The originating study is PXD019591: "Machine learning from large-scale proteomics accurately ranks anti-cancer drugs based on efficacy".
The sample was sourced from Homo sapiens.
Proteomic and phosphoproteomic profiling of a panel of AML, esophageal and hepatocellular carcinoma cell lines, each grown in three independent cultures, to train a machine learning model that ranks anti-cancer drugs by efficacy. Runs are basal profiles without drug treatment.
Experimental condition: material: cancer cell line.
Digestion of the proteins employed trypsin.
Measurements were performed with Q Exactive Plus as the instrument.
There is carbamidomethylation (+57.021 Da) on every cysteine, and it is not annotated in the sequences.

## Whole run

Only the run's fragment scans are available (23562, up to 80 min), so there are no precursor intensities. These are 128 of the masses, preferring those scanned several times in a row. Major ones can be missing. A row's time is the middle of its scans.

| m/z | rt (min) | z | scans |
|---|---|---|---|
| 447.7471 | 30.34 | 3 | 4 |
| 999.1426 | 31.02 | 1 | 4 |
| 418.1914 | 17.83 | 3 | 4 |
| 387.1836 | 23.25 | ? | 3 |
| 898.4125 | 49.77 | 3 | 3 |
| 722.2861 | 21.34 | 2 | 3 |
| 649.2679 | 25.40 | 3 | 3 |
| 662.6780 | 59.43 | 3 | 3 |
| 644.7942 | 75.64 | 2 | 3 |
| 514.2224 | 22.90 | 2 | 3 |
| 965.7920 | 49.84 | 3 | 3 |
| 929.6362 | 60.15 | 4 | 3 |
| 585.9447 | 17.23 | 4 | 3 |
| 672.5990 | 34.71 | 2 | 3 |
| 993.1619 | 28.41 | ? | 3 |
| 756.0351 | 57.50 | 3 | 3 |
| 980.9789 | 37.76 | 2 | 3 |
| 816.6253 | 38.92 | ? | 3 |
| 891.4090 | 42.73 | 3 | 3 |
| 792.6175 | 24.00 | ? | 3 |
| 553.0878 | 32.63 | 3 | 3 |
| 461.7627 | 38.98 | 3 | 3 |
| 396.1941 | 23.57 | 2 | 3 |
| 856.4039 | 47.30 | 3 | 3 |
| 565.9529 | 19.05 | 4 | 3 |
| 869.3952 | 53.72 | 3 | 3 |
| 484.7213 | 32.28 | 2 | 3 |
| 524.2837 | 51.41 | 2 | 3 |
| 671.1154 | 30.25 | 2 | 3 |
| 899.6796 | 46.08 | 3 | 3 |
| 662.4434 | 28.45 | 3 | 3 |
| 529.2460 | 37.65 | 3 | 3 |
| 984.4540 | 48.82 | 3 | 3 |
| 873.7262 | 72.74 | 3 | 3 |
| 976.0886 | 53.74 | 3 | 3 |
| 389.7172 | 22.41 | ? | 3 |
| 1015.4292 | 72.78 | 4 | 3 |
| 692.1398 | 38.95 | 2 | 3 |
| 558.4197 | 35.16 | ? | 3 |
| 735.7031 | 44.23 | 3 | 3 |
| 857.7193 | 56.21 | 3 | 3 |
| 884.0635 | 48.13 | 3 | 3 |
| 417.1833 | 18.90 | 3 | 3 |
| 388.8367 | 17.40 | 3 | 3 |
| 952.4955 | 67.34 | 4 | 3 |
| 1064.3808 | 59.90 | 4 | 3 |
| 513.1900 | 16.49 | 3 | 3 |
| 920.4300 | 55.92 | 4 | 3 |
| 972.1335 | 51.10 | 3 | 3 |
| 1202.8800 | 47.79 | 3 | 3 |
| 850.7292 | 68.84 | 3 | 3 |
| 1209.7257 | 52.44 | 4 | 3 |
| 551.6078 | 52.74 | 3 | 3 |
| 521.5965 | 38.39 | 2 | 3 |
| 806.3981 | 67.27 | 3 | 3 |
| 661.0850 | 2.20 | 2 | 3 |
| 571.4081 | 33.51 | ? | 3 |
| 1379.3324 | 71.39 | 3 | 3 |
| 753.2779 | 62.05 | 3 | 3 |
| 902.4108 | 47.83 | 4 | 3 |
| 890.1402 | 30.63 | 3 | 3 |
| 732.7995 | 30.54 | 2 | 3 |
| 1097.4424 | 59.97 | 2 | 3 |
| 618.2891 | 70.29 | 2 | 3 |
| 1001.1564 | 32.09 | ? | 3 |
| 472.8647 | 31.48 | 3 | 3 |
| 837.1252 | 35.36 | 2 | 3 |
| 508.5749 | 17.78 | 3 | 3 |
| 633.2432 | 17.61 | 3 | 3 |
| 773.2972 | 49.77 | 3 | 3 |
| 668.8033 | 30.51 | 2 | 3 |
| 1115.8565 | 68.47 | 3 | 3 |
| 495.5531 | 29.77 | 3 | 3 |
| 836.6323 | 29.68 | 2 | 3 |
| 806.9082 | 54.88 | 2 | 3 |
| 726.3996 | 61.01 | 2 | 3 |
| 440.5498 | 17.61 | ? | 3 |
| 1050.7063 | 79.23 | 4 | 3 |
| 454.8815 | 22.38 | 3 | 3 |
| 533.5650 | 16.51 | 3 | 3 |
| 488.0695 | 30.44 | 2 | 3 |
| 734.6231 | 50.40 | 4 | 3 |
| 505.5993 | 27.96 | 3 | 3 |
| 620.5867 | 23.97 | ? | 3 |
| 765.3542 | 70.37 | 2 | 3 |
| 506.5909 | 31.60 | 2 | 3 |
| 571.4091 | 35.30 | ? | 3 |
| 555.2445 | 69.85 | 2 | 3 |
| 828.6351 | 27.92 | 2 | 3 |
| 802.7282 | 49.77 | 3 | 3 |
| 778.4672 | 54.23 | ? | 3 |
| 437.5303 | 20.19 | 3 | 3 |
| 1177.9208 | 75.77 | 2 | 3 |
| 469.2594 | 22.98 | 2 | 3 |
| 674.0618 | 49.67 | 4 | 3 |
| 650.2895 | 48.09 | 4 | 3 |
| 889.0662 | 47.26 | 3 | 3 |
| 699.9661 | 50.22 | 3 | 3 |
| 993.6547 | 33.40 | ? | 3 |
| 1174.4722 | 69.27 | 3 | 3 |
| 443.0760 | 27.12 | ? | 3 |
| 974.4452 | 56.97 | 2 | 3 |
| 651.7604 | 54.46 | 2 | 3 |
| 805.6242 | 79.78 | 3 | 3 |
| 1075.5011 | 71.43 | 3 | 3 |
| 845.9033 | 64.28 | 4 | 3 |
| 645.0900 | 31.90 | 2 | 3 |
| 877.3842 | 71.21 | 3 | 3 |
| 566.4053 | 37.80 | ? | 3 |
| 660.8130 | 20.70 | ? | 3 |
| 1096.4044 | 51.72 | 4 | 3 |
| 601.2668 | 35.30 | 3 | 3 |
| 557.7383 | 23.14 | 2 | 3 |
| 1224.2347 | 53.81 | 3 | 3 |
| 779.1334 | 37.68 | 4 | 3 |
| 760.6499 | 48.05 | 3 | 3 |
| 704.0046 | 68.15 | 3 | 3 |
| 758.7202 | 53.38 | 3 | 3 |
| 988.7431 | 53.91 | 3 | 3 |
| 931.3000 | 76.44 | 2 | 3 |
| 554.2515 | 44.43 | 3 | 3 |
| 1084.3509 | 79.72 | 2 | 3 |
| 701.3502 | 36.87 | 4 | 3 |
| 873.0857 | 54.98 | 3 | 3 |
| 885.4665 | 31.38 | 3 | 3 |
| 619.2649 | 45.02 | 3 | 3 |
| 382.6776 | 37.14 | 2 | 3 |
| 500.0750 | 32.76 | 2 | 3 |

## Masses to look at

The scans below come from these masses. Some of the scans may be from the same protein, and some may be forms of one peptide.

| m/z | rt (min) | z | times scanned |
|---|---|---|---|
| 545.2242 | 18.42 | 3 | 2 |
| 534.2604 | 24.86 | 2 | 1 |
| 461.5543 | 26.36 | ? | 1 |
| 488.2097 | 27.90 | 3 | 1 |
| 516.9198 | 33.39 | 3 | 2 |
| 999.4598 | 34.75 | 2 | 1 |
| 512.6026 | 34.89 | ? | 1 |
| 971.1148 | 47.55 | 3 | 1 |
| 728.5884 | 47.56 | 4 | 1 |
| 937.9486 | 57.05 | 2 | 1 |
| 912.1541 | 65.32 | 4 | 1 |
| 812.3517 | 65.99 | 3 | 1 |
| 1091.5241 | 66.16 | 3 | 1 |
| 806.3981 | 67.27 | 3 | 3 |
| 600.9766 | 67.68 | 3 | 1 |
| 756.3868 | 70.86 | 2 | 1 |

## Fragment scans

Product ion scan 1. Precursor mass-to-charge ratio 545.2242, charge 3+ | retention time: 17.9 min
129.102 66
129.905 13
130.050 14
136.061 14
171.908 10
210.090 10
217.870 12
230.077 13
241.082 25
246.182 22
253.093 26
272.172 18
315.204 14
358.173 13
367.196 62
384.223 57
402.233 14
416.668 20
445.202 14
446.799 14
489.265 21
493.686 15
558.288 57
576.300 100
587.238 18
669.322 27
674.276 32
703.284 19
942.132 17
Ion assignments: y6-H3PO4 = 576.300, y1-H2O = 129.102, y6 = 674.276, y2 = 246.182, y5-H3PO4 = 489.265, b7++ = 416.668, b6 = 703.284, y5 = 587.238, b4 = 445.202, y3-H3PO4 = 315.204, y4-H3PO4 = 402.233, b2 = 230.077, b3 = 358.173
Possible sequences:
  NDKSEEEQSSSS[Phospho]VK (0.85)
  NDKSEEEQSSS[Phospho]SVK (0.10)
Same sequence; the site is what is uncertain.
Source protein: Heterogeneous nuclear ribonucleoproteins C1/C2 (HNRNPC, P07910)

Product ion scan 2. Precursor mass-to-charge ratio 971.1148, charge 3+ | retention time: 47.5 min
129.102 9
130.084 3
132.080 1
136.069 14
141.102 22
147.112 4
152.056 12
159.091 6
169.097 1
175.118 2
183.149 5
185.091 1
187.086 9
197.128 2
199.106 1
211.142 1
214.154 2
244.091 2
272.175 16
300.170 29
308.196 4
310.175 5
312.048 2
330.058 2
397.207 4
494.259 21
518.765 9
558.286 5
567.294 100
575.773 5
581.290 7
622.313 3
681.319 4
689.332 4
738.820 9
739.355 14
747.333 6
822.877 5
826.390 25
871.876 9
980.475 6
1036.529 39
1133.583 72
Ion assignments: y11++ = 567.294, y11 = 1133.583, y10 = 1036.529, b2 = 300.170, y8 = 826.390, y4 = 494.259, a2 = 272.175, y7 = 739.355, y10++ = 518.765, b12++ = 738.820, y1-H2O = 129.102, y5 = 581.290, b8 = 980.475, imm. W = 159.091, b10-H3PO4++ = 575.773, internal-PL-CO = 183.149, y11-H2O++ = 558.286, y2 = 310.175, y1 = 147.112, y3 = 397.207, internal-PPL = 308.196, y1-NH3 = 130.084, internal-DQ = 244.091, internal-SP = 185.091, internal-PL = 211.142, y3++ = 199.106
Possible sequences:
  LWYTAAHHTS[Phospho]LDQSSPPLSGTSPSYK (0.70)
  LWYTAAHHT[Phospho]SLDQSSPPLSGTSPSYK (0.15)
  LWYTAAHHTSLDQSS[Phospho]PPLSGTSPSYK (0.05)
Same sequence; the site is what is uncertain.
Source protein: Histone deacetylase 9 (HDAC9, Q9UKV0)

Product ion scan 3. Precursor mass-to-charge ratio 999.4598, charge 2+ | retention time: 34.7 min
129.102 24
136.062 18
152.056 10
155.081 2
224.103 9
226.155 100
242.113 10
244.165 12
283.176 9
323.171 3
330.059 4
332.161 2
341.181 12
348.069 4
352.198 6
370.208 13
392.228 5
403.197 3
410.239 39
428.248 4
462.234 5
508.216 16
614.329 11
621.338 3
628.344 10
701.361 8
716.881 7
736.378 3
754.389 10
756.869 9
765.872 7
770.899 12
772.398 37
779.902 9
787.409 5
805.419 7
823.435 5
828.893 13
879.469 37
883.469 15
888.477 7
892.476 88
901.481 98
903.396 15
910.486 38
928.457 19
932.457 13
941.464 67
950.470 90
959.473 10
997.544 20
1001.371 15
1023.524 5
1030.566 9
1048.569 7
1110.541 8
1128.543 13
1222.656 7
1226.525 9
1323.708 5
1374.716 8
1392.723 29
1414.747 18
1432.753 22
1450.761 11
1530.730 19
Ion assignments: y2-H2O = 226.155, parent-H3PO4++ = 950.470, y4-H3PO4 = 410.239, b8 = 772.398, b14-H3PO4 = 1392.723, y1-H2O = 129.102, b10 = 997.544, y14-H3PO4 = 1530.730, y4 = 508.216, y8-H3PO4 = 903.396, y8 = 1001.371, b4 = 370.208, b16-H3PO4++ = 828.893, y10-H3PO4 = 1128.543, y2 = 244.165, b6 = 614.329, internal-PKPFSA = 628.344, b3 = 242.113, b8-H2O = 754.389, b3-H2O = 224.103, internal-GPK = 283.176, y10 = 1226.525, b7 = 701.361, y14-H3PO4++ = 765.872, b12 = 1222.656, b4-H2O = 352.198, b13 = 1323.708, internal-PFSA = 403.197, internal-PFS = 332.161
Possible sequences:
  SGPKPFSAPKPQTS[Phospho]PS[Phospho]PK (0.99)
Source protein: Adenylyl cyclase-associated protein 1 (CAP1, Q01518)

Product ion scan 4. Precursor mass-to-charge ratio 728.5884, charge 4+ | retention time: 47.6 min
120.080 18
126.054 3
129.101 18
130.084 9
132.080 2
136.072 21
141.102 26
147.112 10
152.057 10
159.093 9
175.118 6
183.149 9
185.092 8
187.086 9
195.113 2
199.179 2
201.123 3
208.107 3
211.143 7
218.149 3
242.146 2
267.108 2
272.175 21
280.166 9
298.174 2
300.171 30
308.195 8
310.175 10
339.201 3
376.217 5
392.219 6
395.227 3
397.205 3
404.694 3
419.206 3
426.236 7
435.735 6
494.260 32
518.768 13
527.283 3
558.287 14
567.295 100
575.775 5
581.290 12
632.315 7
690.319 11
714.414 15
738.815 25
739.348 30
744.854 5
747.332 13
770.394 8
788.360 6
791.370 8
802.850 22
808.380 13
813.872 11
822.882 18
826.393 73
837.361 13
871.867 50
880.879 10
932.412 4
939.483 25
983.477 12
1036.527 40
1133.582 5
Ion assignments: y11++ = 567.295, y8 = 826.393, y10 = 1036.527, y4 = 494.260, b2 = 300.171, y9 = 939.483, b12++ = 738.815, b13++ = 802.850, a2 = 272.175, y1-H2O = 129.101, y11-H2O++ = 558.287, y8-H2O = 808.380, b14-H2O++ = 837.361, y10++ = 518.768, y5 = 581.290, y19+++ = 690.319, y2 = 310.175, b15-H2O++ = 880.879, y1 = 147.112, internal-PL-CO = 183.149, internal-PLS-H2O = 280.166, imm. W = 159.093, internal-SP = 185.092, internal-PPL = 308.195, internal-PL = 211.143, b11-H3PO4++ = 632.315, b10-H3PO4++ = 575.775, y11 = 1133.582, y8-H2O++ = 404.694, y3 = 397.205, internal-SPPL = 395.227, internal-LS = 201.123, internal-PP = 195.113, internal-PLS = 298.174
Possible sequences:
  LWYTAAHHTS[Phospho]LDQSSPPLSGTSPSYK (0.35)
  LWYT[Phospho]AAHHTSLDQSSPPLSGTSPSYK (0.35)
  LWYTAAHHT[Phospho]SLDQSSPPLSGTSPSYK (0.25)
Same sequence; the site is what is uncertain.
Source protein: Histone deacetylase 9 (HDAC9, Q9UKV0)

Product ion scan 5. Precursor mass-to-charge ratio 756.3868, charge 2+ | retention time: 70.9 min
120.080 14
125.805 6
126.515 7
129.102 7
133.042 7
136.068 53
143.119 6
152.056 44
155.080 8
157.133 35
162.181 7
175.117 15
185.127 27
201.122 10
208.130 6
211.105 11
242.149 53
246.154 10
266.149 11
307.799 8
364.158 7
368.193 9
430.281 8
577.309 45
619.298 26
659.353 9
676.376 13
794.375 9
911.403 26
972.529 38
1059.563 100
Ion assignments: y11-H3PO4 = 1059.563, b3 = 242.149, y5 = 577.309, y10-H3PO4 = 972.529, a2 = 157.133, b2 = 185.127, y1 = 175.117, y6 = 676.376, internal-LS = 201.122, y2 = 246.154, y6-NH3 = 659.353
Possible sequences:
  ALGLSGGS[Phospho]LVSMLAR (0.95)
Source protein: 6-phosphogluconolactonase (PGLS, O95336)

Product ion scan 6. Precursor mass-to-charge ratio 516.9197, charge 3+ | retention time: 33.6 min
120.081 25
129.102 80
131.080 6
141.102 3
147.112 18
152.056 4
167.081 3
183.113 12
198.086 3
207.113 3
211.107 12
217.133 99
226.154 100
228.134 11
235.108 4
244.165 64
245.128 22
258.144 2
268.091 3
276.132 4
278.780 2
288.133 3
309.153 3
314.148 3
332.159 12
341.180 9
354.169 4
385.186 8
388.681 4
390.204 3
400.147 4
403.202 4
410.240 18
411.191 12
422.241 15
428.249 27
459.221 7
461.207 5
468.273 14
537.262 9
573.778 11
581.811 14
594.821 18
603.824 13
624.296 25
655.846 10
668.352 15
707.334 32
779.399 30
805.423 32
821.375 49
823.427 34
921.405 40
Ion assignments: y2-H2O = 226.154, a2 = 217.133, y1-H2O = 129.102, y2 = 244.165, y8 = 921.405, y8-H3PO4 = 823.427, y4 = 428.249, imm. F = 120.081, b2 = 245.128, y4-H2O = 410.240, y1 = 147.112, y12-H3PO4++ = 603.824, b3 = 332.159, y10++ = 573.778, b4-H2O = 385.186, y8++ = 461.207, internal-FS = 235.108, b3-H2O = 314.148, internal-FS-CO = 207.113
Possible sequences:
  PFSAPKPQTS[Phospho]PSPK (0.60)
  PFSAPKPQT[Phospho]SPSPK (0.30)
Same sequence; the site is what is uncertain.
Source protein: Adenylyl cyclase-associated protein 1 (CAP1, Q01518)

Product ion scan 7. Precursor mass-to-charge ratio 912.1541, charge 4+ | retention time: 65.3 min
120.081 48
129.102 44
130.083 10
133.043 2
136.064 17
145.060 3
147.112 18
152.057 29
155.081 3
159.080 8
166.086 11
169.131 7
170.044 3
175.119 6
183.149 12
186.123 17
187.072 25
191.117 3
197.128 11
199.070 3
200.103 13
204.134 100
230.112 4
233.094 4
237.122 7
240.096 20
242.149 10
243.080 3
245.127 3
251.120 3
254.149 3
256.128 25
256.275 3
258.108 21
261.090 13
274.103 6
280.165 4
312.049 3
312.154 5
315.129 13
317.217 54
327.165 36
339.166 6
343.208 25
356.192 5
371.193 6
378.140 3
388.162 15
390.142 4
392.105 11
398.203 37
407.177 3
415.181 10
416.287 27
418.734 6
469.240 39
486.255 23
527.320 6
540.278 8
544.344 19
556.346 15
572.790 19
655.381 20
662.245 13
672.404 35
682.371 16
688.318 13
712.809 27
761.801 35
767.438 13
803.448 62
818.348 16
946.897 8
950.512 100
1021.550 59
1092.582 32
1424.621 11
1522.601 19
Ion assignments: y2 = 204.134, y8 = 950.512, y7 = 803.448, y9 = 1021.550, y3 = 317.217, imm. F = 120.081, y1-H2O = 129.102, b13++ = 761.801, y6 = 672.404, y10 = 1092.582, b13-H3PO4++ = 712.809, y4 = 416.287, internal-DA = 187.072, b4 = 486.255, internal-QE = 258.108, y6-NH3 = 655.381, internal-QE-H2O = 240.096, y5 = 544.344, b13 = 1522.601, y1 = 147.112, y2-H2O = 186.123, b6 = 682.371, b14++ = 818.348, internal-MQQ = 388.162, internal-AQ = 200.103, internal-EM = 261.090, b11++ = 662.245, internal-DAQ = 315.129, internal-PV = 197.128, b13-H3PO4 = 1424.621, internal-QI = 242.149, b16++ = 946.897, internal-IQE = 371.193, y5-NH3 = 527.320, internal-ESG = 274.103, internal-QQV = 356.192, internal-PVD = 312.154, internal-QE-CO = 230.112, internal-EM-CO = 233.094, internal-SG = 145.060, internal-FMQ = 407.177, internal-EM-H2O = 243.080
Possible sequences:
  VKEEPVDS[Phospho]DEDAQIQEMESGEQAAFMQQVIGK (0.99)
Source protein: a variant or close relative of Histone deacetylase 9 (HDAC9, Q9UKV0)

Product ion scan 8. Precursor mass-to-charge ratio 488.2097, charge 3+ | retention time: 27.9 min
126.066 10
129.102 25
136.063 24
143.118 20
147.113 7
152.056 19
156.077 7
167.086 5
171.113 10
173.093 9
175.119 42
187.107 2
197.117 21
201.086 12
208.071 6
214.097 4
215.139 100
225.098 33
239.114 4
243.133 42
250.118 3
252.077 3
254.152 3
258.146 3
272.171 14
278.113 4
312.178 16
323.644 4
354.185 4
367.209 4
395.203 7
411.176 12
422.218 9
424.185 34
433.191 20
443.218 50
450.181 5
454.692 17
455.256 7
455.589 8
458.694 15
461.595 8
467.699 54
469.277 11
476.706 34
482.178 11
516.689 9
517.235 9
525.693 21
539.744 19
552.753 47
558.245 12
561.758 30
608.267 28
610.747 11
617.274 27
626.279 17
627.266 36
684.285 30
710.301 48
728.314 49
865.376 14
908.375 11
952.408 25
Ion assignments: a2 = 215.139, y3 = 443.218, y6-H3PO4 = 728.314, y1 = 175.119, b2 = 243.133, y5-H3PO4 = 627.266, y8-H3PO4++ = 476.706, internal-SH = 225.098, y10-H3PO4++ = 561.758, y8-H3PO4 = 952.408, y8++ = 525.693, internal-AV-CO = 143.118, y7-H3PO4++ = 433.191, y11-H3PO4++ = 626.279, y2 = 312.178, y7-H3PO4 = 865.376, internal-EA = 201.086, y4 = 558.245, y7++ = 482.178, y10++ = 610.747, internal-AV = 171.113, internal-EA-CO = 173.093, y8-H2O++ = 516.689, internal-AVSH = 395.203, internal-HT = 239.114, internal-AVS = 258.146, internal-VS = 187.107
Possible sequences:
  LEAVSHTS[Phospho]DMHR (0.95)
Source protein: Adenylyl cyclase-associated protein 1 (CAP1, Q01518)

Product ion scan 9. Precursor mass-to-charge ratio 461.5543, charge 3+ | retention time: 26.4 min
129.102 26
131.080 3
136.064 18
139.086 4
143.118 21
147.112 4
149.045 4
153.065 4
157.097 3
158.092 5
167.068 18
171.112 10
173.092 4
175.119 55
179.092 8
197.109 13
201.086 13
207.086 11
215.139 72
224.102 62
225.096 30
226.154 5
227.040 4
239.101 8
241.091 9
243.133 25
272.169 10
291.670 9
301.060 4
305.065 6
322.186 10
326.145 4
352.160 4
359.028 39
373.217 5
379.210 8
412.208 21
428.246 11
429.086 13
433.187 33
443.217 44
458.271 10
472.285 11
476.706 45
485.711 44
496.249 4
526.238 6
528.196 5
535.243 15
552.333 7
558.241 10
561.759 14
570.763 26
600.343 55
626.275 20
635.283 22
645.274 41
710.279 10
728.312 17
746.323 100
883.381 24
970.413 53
Relative to scan 8, the neutral mass is about 79.97 Da lighter. Recurring here: scan 8's b2, y1, y3 and y4. Moved by the same mass, divided by the ion's charge: scan 8's y8++ to 485.711, y10++ to 570.763.
Ion assignments: y6 = 746.323, a2 = 215.139, y1 = 175.119, y8 = 970.413, y8-H2O++ = 476.706, y8++ = 485.711, y3 = 443.217, y5 = 645.274, y7-H2O++ = 433.187, internal-SH = 225.096, y10++ = 570.763, b2 = 243.133, y7 = 883.381, y11++ = 635.283, internal-AV-CO = 143.118, y11-H2O++ = 626.275, y6-H2O = 728.312, y9++ = 535.243, y10-H2O++ = 561.759, internal-EA = 201.086, internal-SH-H2O = 207.086, y4 = 558.241, internal-AV = 171.112, y9-H2O++ = 526.238, y1-NH3 = 158.092, internal-SHT = 326.145, internal-EA-CO = 173.092
Possible sequences:
  LEAVSHTSDMHR (0.99)
Source protein: Adenylyl cyclase-associated protein 1 (CAP1, Q01518)

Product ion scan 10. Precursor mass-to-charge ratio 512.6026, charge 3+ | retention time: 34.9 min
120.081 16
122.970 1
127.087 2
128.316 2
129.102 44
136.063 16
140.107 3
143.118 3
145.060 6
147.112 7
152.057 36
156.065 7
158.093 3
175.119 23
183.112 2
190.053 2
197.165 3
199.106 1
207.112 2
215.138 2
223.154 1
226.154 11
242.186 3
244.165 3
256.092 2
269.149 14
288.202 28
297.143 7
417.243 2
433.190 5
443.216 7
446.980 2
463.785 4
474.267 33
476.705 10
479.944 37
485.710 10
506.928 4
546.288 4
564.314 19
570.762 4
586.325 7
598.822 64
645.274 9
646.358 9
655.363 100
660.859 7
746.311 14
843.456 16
Ion assignments: y11-H3PO4++ = 655.363, y10-H3PO4++ = 598.822, parent-H3PO4+++ = 479.944, y2 = 288.202, y1 = 175.119, y9++ = 564.314, y7 = 843.456, y4 = 546.288, parent-NH3+++ = 506.928, b2 = 242.186, y1-NH3 = 158.093, y3 = 417.243, internal-PT = 199.106
Possible sequences:
  KLS[Phospho]QRPTVEELR (0.99)
Source protein: Phosphatase and actin regulator 1 (PHACTR1, Q9C0D0)

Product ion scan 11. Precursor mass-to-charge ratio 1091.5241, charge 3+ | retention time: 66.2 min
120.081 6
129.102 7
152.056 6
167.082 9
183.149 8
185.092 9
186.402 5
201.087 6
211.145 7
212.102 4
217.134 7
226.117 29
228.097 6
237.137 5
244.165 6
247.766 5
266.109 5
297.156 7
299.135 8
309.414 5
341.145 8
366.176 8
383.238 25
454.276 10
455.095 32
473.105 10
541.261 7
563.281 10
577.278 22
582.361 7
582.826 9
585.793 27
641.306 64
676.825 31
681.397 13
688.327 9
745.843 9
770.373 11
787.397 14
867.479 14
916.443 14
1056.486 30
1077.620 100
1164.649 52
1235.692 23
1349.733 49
Ion assignments: y9 = 1077.620, y10 = 1164.649, y12 = 1349.733, b10-H3PO4 = 1056.486, internal-PQ = 226.117, y3 = 383.238, y11 = 1235.692, y7 = 867.479, b7 = 787.397, b8 = 916.443, y6 = 681.397, b7-NH3 = 770.373, y4 = 454.276, internal-PS = 185.092, b6 = 688.327, y10++ = 582.826, internal-PS-H2O = 167.082, internal-PL-CO = 183.149, internal-PSN = 299.135, internal-PL = 211.145, y1-H2O = 129.102, internal-PSNLE = 541.261, internal-PQA = 297.156, a2 = 217.134, internal-EA = 201.087, imm. F = 120.081
Possible sequences:
  FPSNLEVEAS[Phospho]PQASSAEVNASPLWNLAHVK (0.80)
Source protein: STAGA complex 65 subunit gamma (SUPT7L, O94864), if the peptide is right

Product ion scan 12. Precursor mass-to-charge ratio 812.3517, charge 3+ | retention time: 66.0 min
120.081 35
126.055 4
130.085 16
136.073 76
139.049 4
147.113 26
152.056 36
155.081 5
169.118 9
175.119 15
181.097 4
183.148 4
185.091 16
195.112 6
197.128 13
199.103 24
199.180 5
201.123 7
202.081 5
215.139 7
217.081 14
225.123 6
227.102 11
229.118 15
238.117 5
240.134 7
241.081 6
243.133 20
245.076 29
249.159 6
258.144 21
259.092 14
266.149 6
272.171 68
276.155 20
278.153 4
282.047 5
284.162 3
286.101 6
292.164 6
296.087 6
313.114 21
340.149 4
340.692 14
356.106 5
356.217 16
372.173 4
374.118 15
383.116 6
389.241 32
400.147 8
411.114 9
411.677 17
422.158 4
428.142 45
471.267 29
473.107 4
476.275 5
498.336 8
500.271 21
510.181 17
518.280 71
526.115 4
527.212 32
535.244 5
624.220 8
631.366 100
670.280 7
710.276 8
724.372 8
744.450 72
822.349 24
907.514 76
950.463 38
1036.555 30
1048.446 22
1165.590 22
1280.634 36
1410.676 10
Ion assignments: y5 = 631.366, y7 = 907.514, imm. Y = 136.073, y6 = 744.450, y4 = 518.280, b4-H3PO4 = 428.142, y10 = 1280.634, y3 = 389.241, b5-H3PO4 = 527.212, y8 = 1036.555, internal-ED = 245.076, y1 = 147.113, y9 = 1165.590, y2-H2O = 258.144, y4-H2O = 500.271, b3-H3PO4 = 313.114, internal-EL = 243.133, y2 = 276.155, internal-LIE = 356.217, y1-NH3 = 130.085, internal-LD = 229.118, internal-DEE = 374.118, internal-SE = 217.081, internal-EE = 259.092, internal-LD-CO = 201.123, internal-EL-CO = 215.139, internal-EE-H2O = 241.081, internal-EL-H2O = 225.123, internal-DEE-H2O = 356.106, b2 = 282.047, internal-NS = 202.081, internal-EEY = 422.158, b4 = 526.115, internal-ELE = 372.173
Possible sequences:
  S[Phospho]NEDVNSSELDEEYLIELEK (0.98)
Source protein: Tetratricopeptide repeat protein 1 (TTC1, Q99614)

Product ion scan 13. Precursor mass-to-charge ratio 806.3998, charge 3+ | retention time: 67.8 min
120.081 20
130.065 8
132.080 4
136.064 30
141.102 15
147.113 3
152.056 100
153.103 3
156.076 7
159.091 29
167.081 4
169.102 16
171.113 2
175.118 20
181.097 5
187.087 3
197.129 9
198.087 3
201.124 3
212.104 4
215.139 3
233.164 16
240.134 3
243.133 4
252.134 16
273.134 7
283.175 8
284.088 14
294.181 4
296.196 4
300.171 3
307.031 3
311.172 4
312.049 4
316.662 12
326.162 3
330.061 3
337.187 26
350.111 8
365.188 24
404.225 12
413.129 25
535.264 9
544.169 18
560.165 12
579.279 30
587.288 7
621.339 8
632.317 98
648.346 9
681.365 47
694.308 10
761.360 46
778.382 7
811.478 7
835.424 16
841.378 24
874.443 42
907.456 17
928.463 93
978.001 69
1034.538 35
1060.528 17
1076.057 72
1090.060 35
Ion assignments: y6 = 632.317, y16++ = 928.463, y19-H3PO4++ = 1076.057, y17++ = 978.001, y7 = 761.360, y8 = 874.443, y18++ = 1034.538, imm. W = 159.091, y1 = 175.118, y9 = 1060.528, b3-H3PO4 = 252.134, y15++ = 835.424, a2 = 141.102, y6++ = 316.662, y4 = 404.225, y5 = 535.264, b3 = 350.111, internal-EL = 243.133, internal-PGG = 212.104, internal-EL-CO = 215.139, internal-LW = 300.171
Possible sequences:
  APT[Phospho]LVWRPGGELWIEPMGTAR (0.99)
Source protein: Transmembrane protein C16orf54 (C16orf54, Q6UWD8)

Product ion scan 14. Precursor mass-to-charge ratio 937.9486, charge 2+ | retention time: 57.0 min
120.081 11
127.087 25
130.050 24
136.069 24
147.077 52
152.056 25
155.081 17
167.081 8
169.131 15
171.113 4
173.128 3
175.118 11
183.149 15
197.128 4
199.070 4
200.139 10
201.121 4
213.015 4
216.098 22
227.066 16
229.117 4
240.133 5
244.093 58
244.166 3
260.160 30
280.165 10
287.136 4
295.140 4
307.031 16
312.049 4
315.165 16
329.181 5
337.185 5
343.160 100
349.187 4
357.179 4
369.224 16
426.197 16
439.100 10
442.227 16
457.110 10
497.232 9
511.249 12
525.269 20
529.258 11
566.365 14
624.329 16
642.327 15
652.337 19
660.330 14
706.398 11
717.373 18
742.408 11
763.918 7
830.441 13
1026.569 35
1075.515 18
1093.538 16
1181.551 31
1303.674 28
Ion assignments: b3 = 343.160, b2 = 244.093, y1 = 147.077, y2 = 260.160, y1-NH3 = 130.050, a2 = 216.098, b2-NH3 = 227.066, b6-H2O = 624.329, b4 = 442.227, a3 = 315.165, y7 = 660.330, b5-H2O = 511.249, b5 = 529.258, internal-TNL = 329.181, y3-NH3 = 357.179, internal-EV = 229.117, internal-SL = 201.121, internal-ATN = 287.136, internal-SL-CO = 173.128
Possible sequences:
  NEVVSLMQAN[Deamidated]GAGGATNLQ (0.75)
  NEVVSLMQ[Deamidated]ANGAGGATNLQ (0.05)
Source protein: Cyclin-dependent kinase 4 inhibitor C (CDKN2C, P42773), if the peptide is right

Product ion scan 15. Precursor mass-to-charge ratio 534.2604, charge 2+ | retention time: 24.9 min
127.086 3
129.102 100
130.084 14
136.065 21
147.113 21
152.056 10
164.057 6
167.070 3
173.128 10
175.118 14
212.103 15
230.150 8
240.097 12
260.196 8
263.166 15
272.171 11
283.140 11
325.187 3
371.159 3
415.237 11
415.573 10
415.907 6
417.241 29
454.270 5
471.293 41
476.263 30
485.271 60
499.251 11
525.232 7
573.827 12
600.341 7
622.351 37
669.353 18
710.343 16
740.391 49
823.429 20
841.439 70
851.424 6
Ion assignments: y1-H2O = 129.102, y8-H3PO4 = 841.439, parent-H3PO4++ = 485.271, y7-H3PO4 = 740.391, y4 = 471.293, y1 = 147.113, b8-H3PO4 = 823.429, y6-H3PO4 = 669.353, b7-H3PO4 = 710.343, internal-PN = 212.103, y1-NH3 = 130.084, b5-H3PO4 = 499.251, y2 = 260.196, b2 = 230.150, y5 = 600.341, y4-NH3 = 454.270, internal-PNL = 325.187
Possible sequences:
  KTAS[Phospho]EPNLK (0.99)
Source protein: Histone deacetylase 9 (HDAC9, Q9UKV0) (or a close relative)

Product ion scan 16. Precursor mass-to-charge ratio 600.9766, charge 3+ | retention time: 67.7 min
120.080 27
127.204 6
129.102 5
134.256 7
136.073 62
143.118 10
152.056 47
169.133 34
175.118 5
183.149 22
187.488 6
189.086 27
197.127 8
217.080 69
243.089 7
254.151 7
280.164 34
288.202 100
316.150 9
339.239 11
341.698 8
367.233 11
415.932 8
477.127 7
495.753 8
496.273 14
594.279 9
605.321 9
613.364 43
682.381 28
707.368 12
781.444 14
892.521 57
Ion assignments: y2 = 288.202, b2 = 217.080, y8-H3PO4 = 892.521, y5 = 613.364, internal-VP-CO = 169.133, b7 = 682.381, a2 = 189.086, internal-PVGLE = 496.273, internal-PVGL = 367.233, b3 = 316.150, y8++ = 495.753, y6-H3PO4++ = 341.698, internal-VP = 197.127, internal-PVG = 254.151, y1 = 175.118
Possible sequences:
  SEVPVGLEPIS[Phospho]PLDLR (0.99)
Source protein: Histone deacetylase 9 (HDAC9, Q9UKV0)

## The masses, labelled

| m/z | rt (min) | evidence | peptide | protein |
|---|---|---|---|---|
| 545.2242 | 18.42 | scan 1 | NDKSEEEQSSSS[Phospho]VK (site uncertain) | HNRNPC |
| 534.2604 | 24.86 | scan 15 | KTAS[Phospho]EPNLK | HDAC9 (or a close relative) |
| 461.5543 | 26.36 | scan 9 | LEAVSHTSDMHR | CAP1 |
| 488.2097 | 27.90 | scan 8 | LEAVSHTS[Phospho]DMHR | CAP1 |
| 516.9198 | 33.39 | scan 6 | PFSAPKPQTS[Phospho]PSPK (site uncertain) | CAP1 |
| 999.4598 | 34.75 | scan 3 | SGPKPFSAPKPQTS[Phospho]PS[Phospho]PK | CAP1 |
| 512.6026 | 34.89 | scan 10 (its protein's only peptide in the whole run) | KLS[Phospho]QRPTVEELR | PHACTR1 (rests on one peptide) |
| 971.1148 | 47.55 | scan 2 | LWYTAAHHTS[Phospho]LDQSSPPLSGTSPSYK (site uncertain) | HDAC9 |
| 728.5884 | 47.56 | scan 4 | LWYTAAHHTS[Phospho]LDQSSPPLSGTSPSYK (site uncertain) | HDAC9 |
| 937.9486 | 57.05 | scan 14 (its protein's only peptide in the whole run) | NEVVSLMQAN[Deamidated]GAGGATNLQ (uncertain) | CDKN2C, if the peptide is right (rests on one peptide) |
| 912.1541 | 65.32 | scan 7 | VKEEPVDS[Phospho]DEDAQIQEMESGEQAAFMQQVIGK | a variant or close relative of HDAC9 |
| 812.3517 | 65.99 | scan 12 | S[Phospho]NEDVNSSELDEEYLIELEK | TTC1 |
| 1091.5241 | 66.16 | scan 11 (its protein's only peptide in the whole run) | FPSNLEVEAS[Phospho]PQASSAEVNASPLWNLAHVK (uncertain) | SUPT7L, if the peptide is right (rests on one peptide) |
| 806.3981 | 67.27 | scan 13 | APT[Phospho]LVWRPGGELWIEPMGTAR | C16orf54 |
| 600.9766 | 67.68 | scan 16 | SEVPVGLEPIS[Phospho]PLDLR | HDAC9 |
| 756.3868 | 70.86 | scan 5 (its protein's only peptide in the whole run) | ALGLSGGS[Phospho]LVSMLAR | PGLS (rests on one peptide) |

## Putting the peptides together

- Scans 2, 4, 7, 15 and 16: 4 peptides of Histone deacetylase 9 (HDAC9, Q9UKV0) or of its close relatives.
- Scans 3, 6, 8 and 9: 3 peptides of Adenylyl cyclase-associated protein 1 (CAP1, Q01518). These scans cover residues 18-29 and 295-312 of its 475 residues.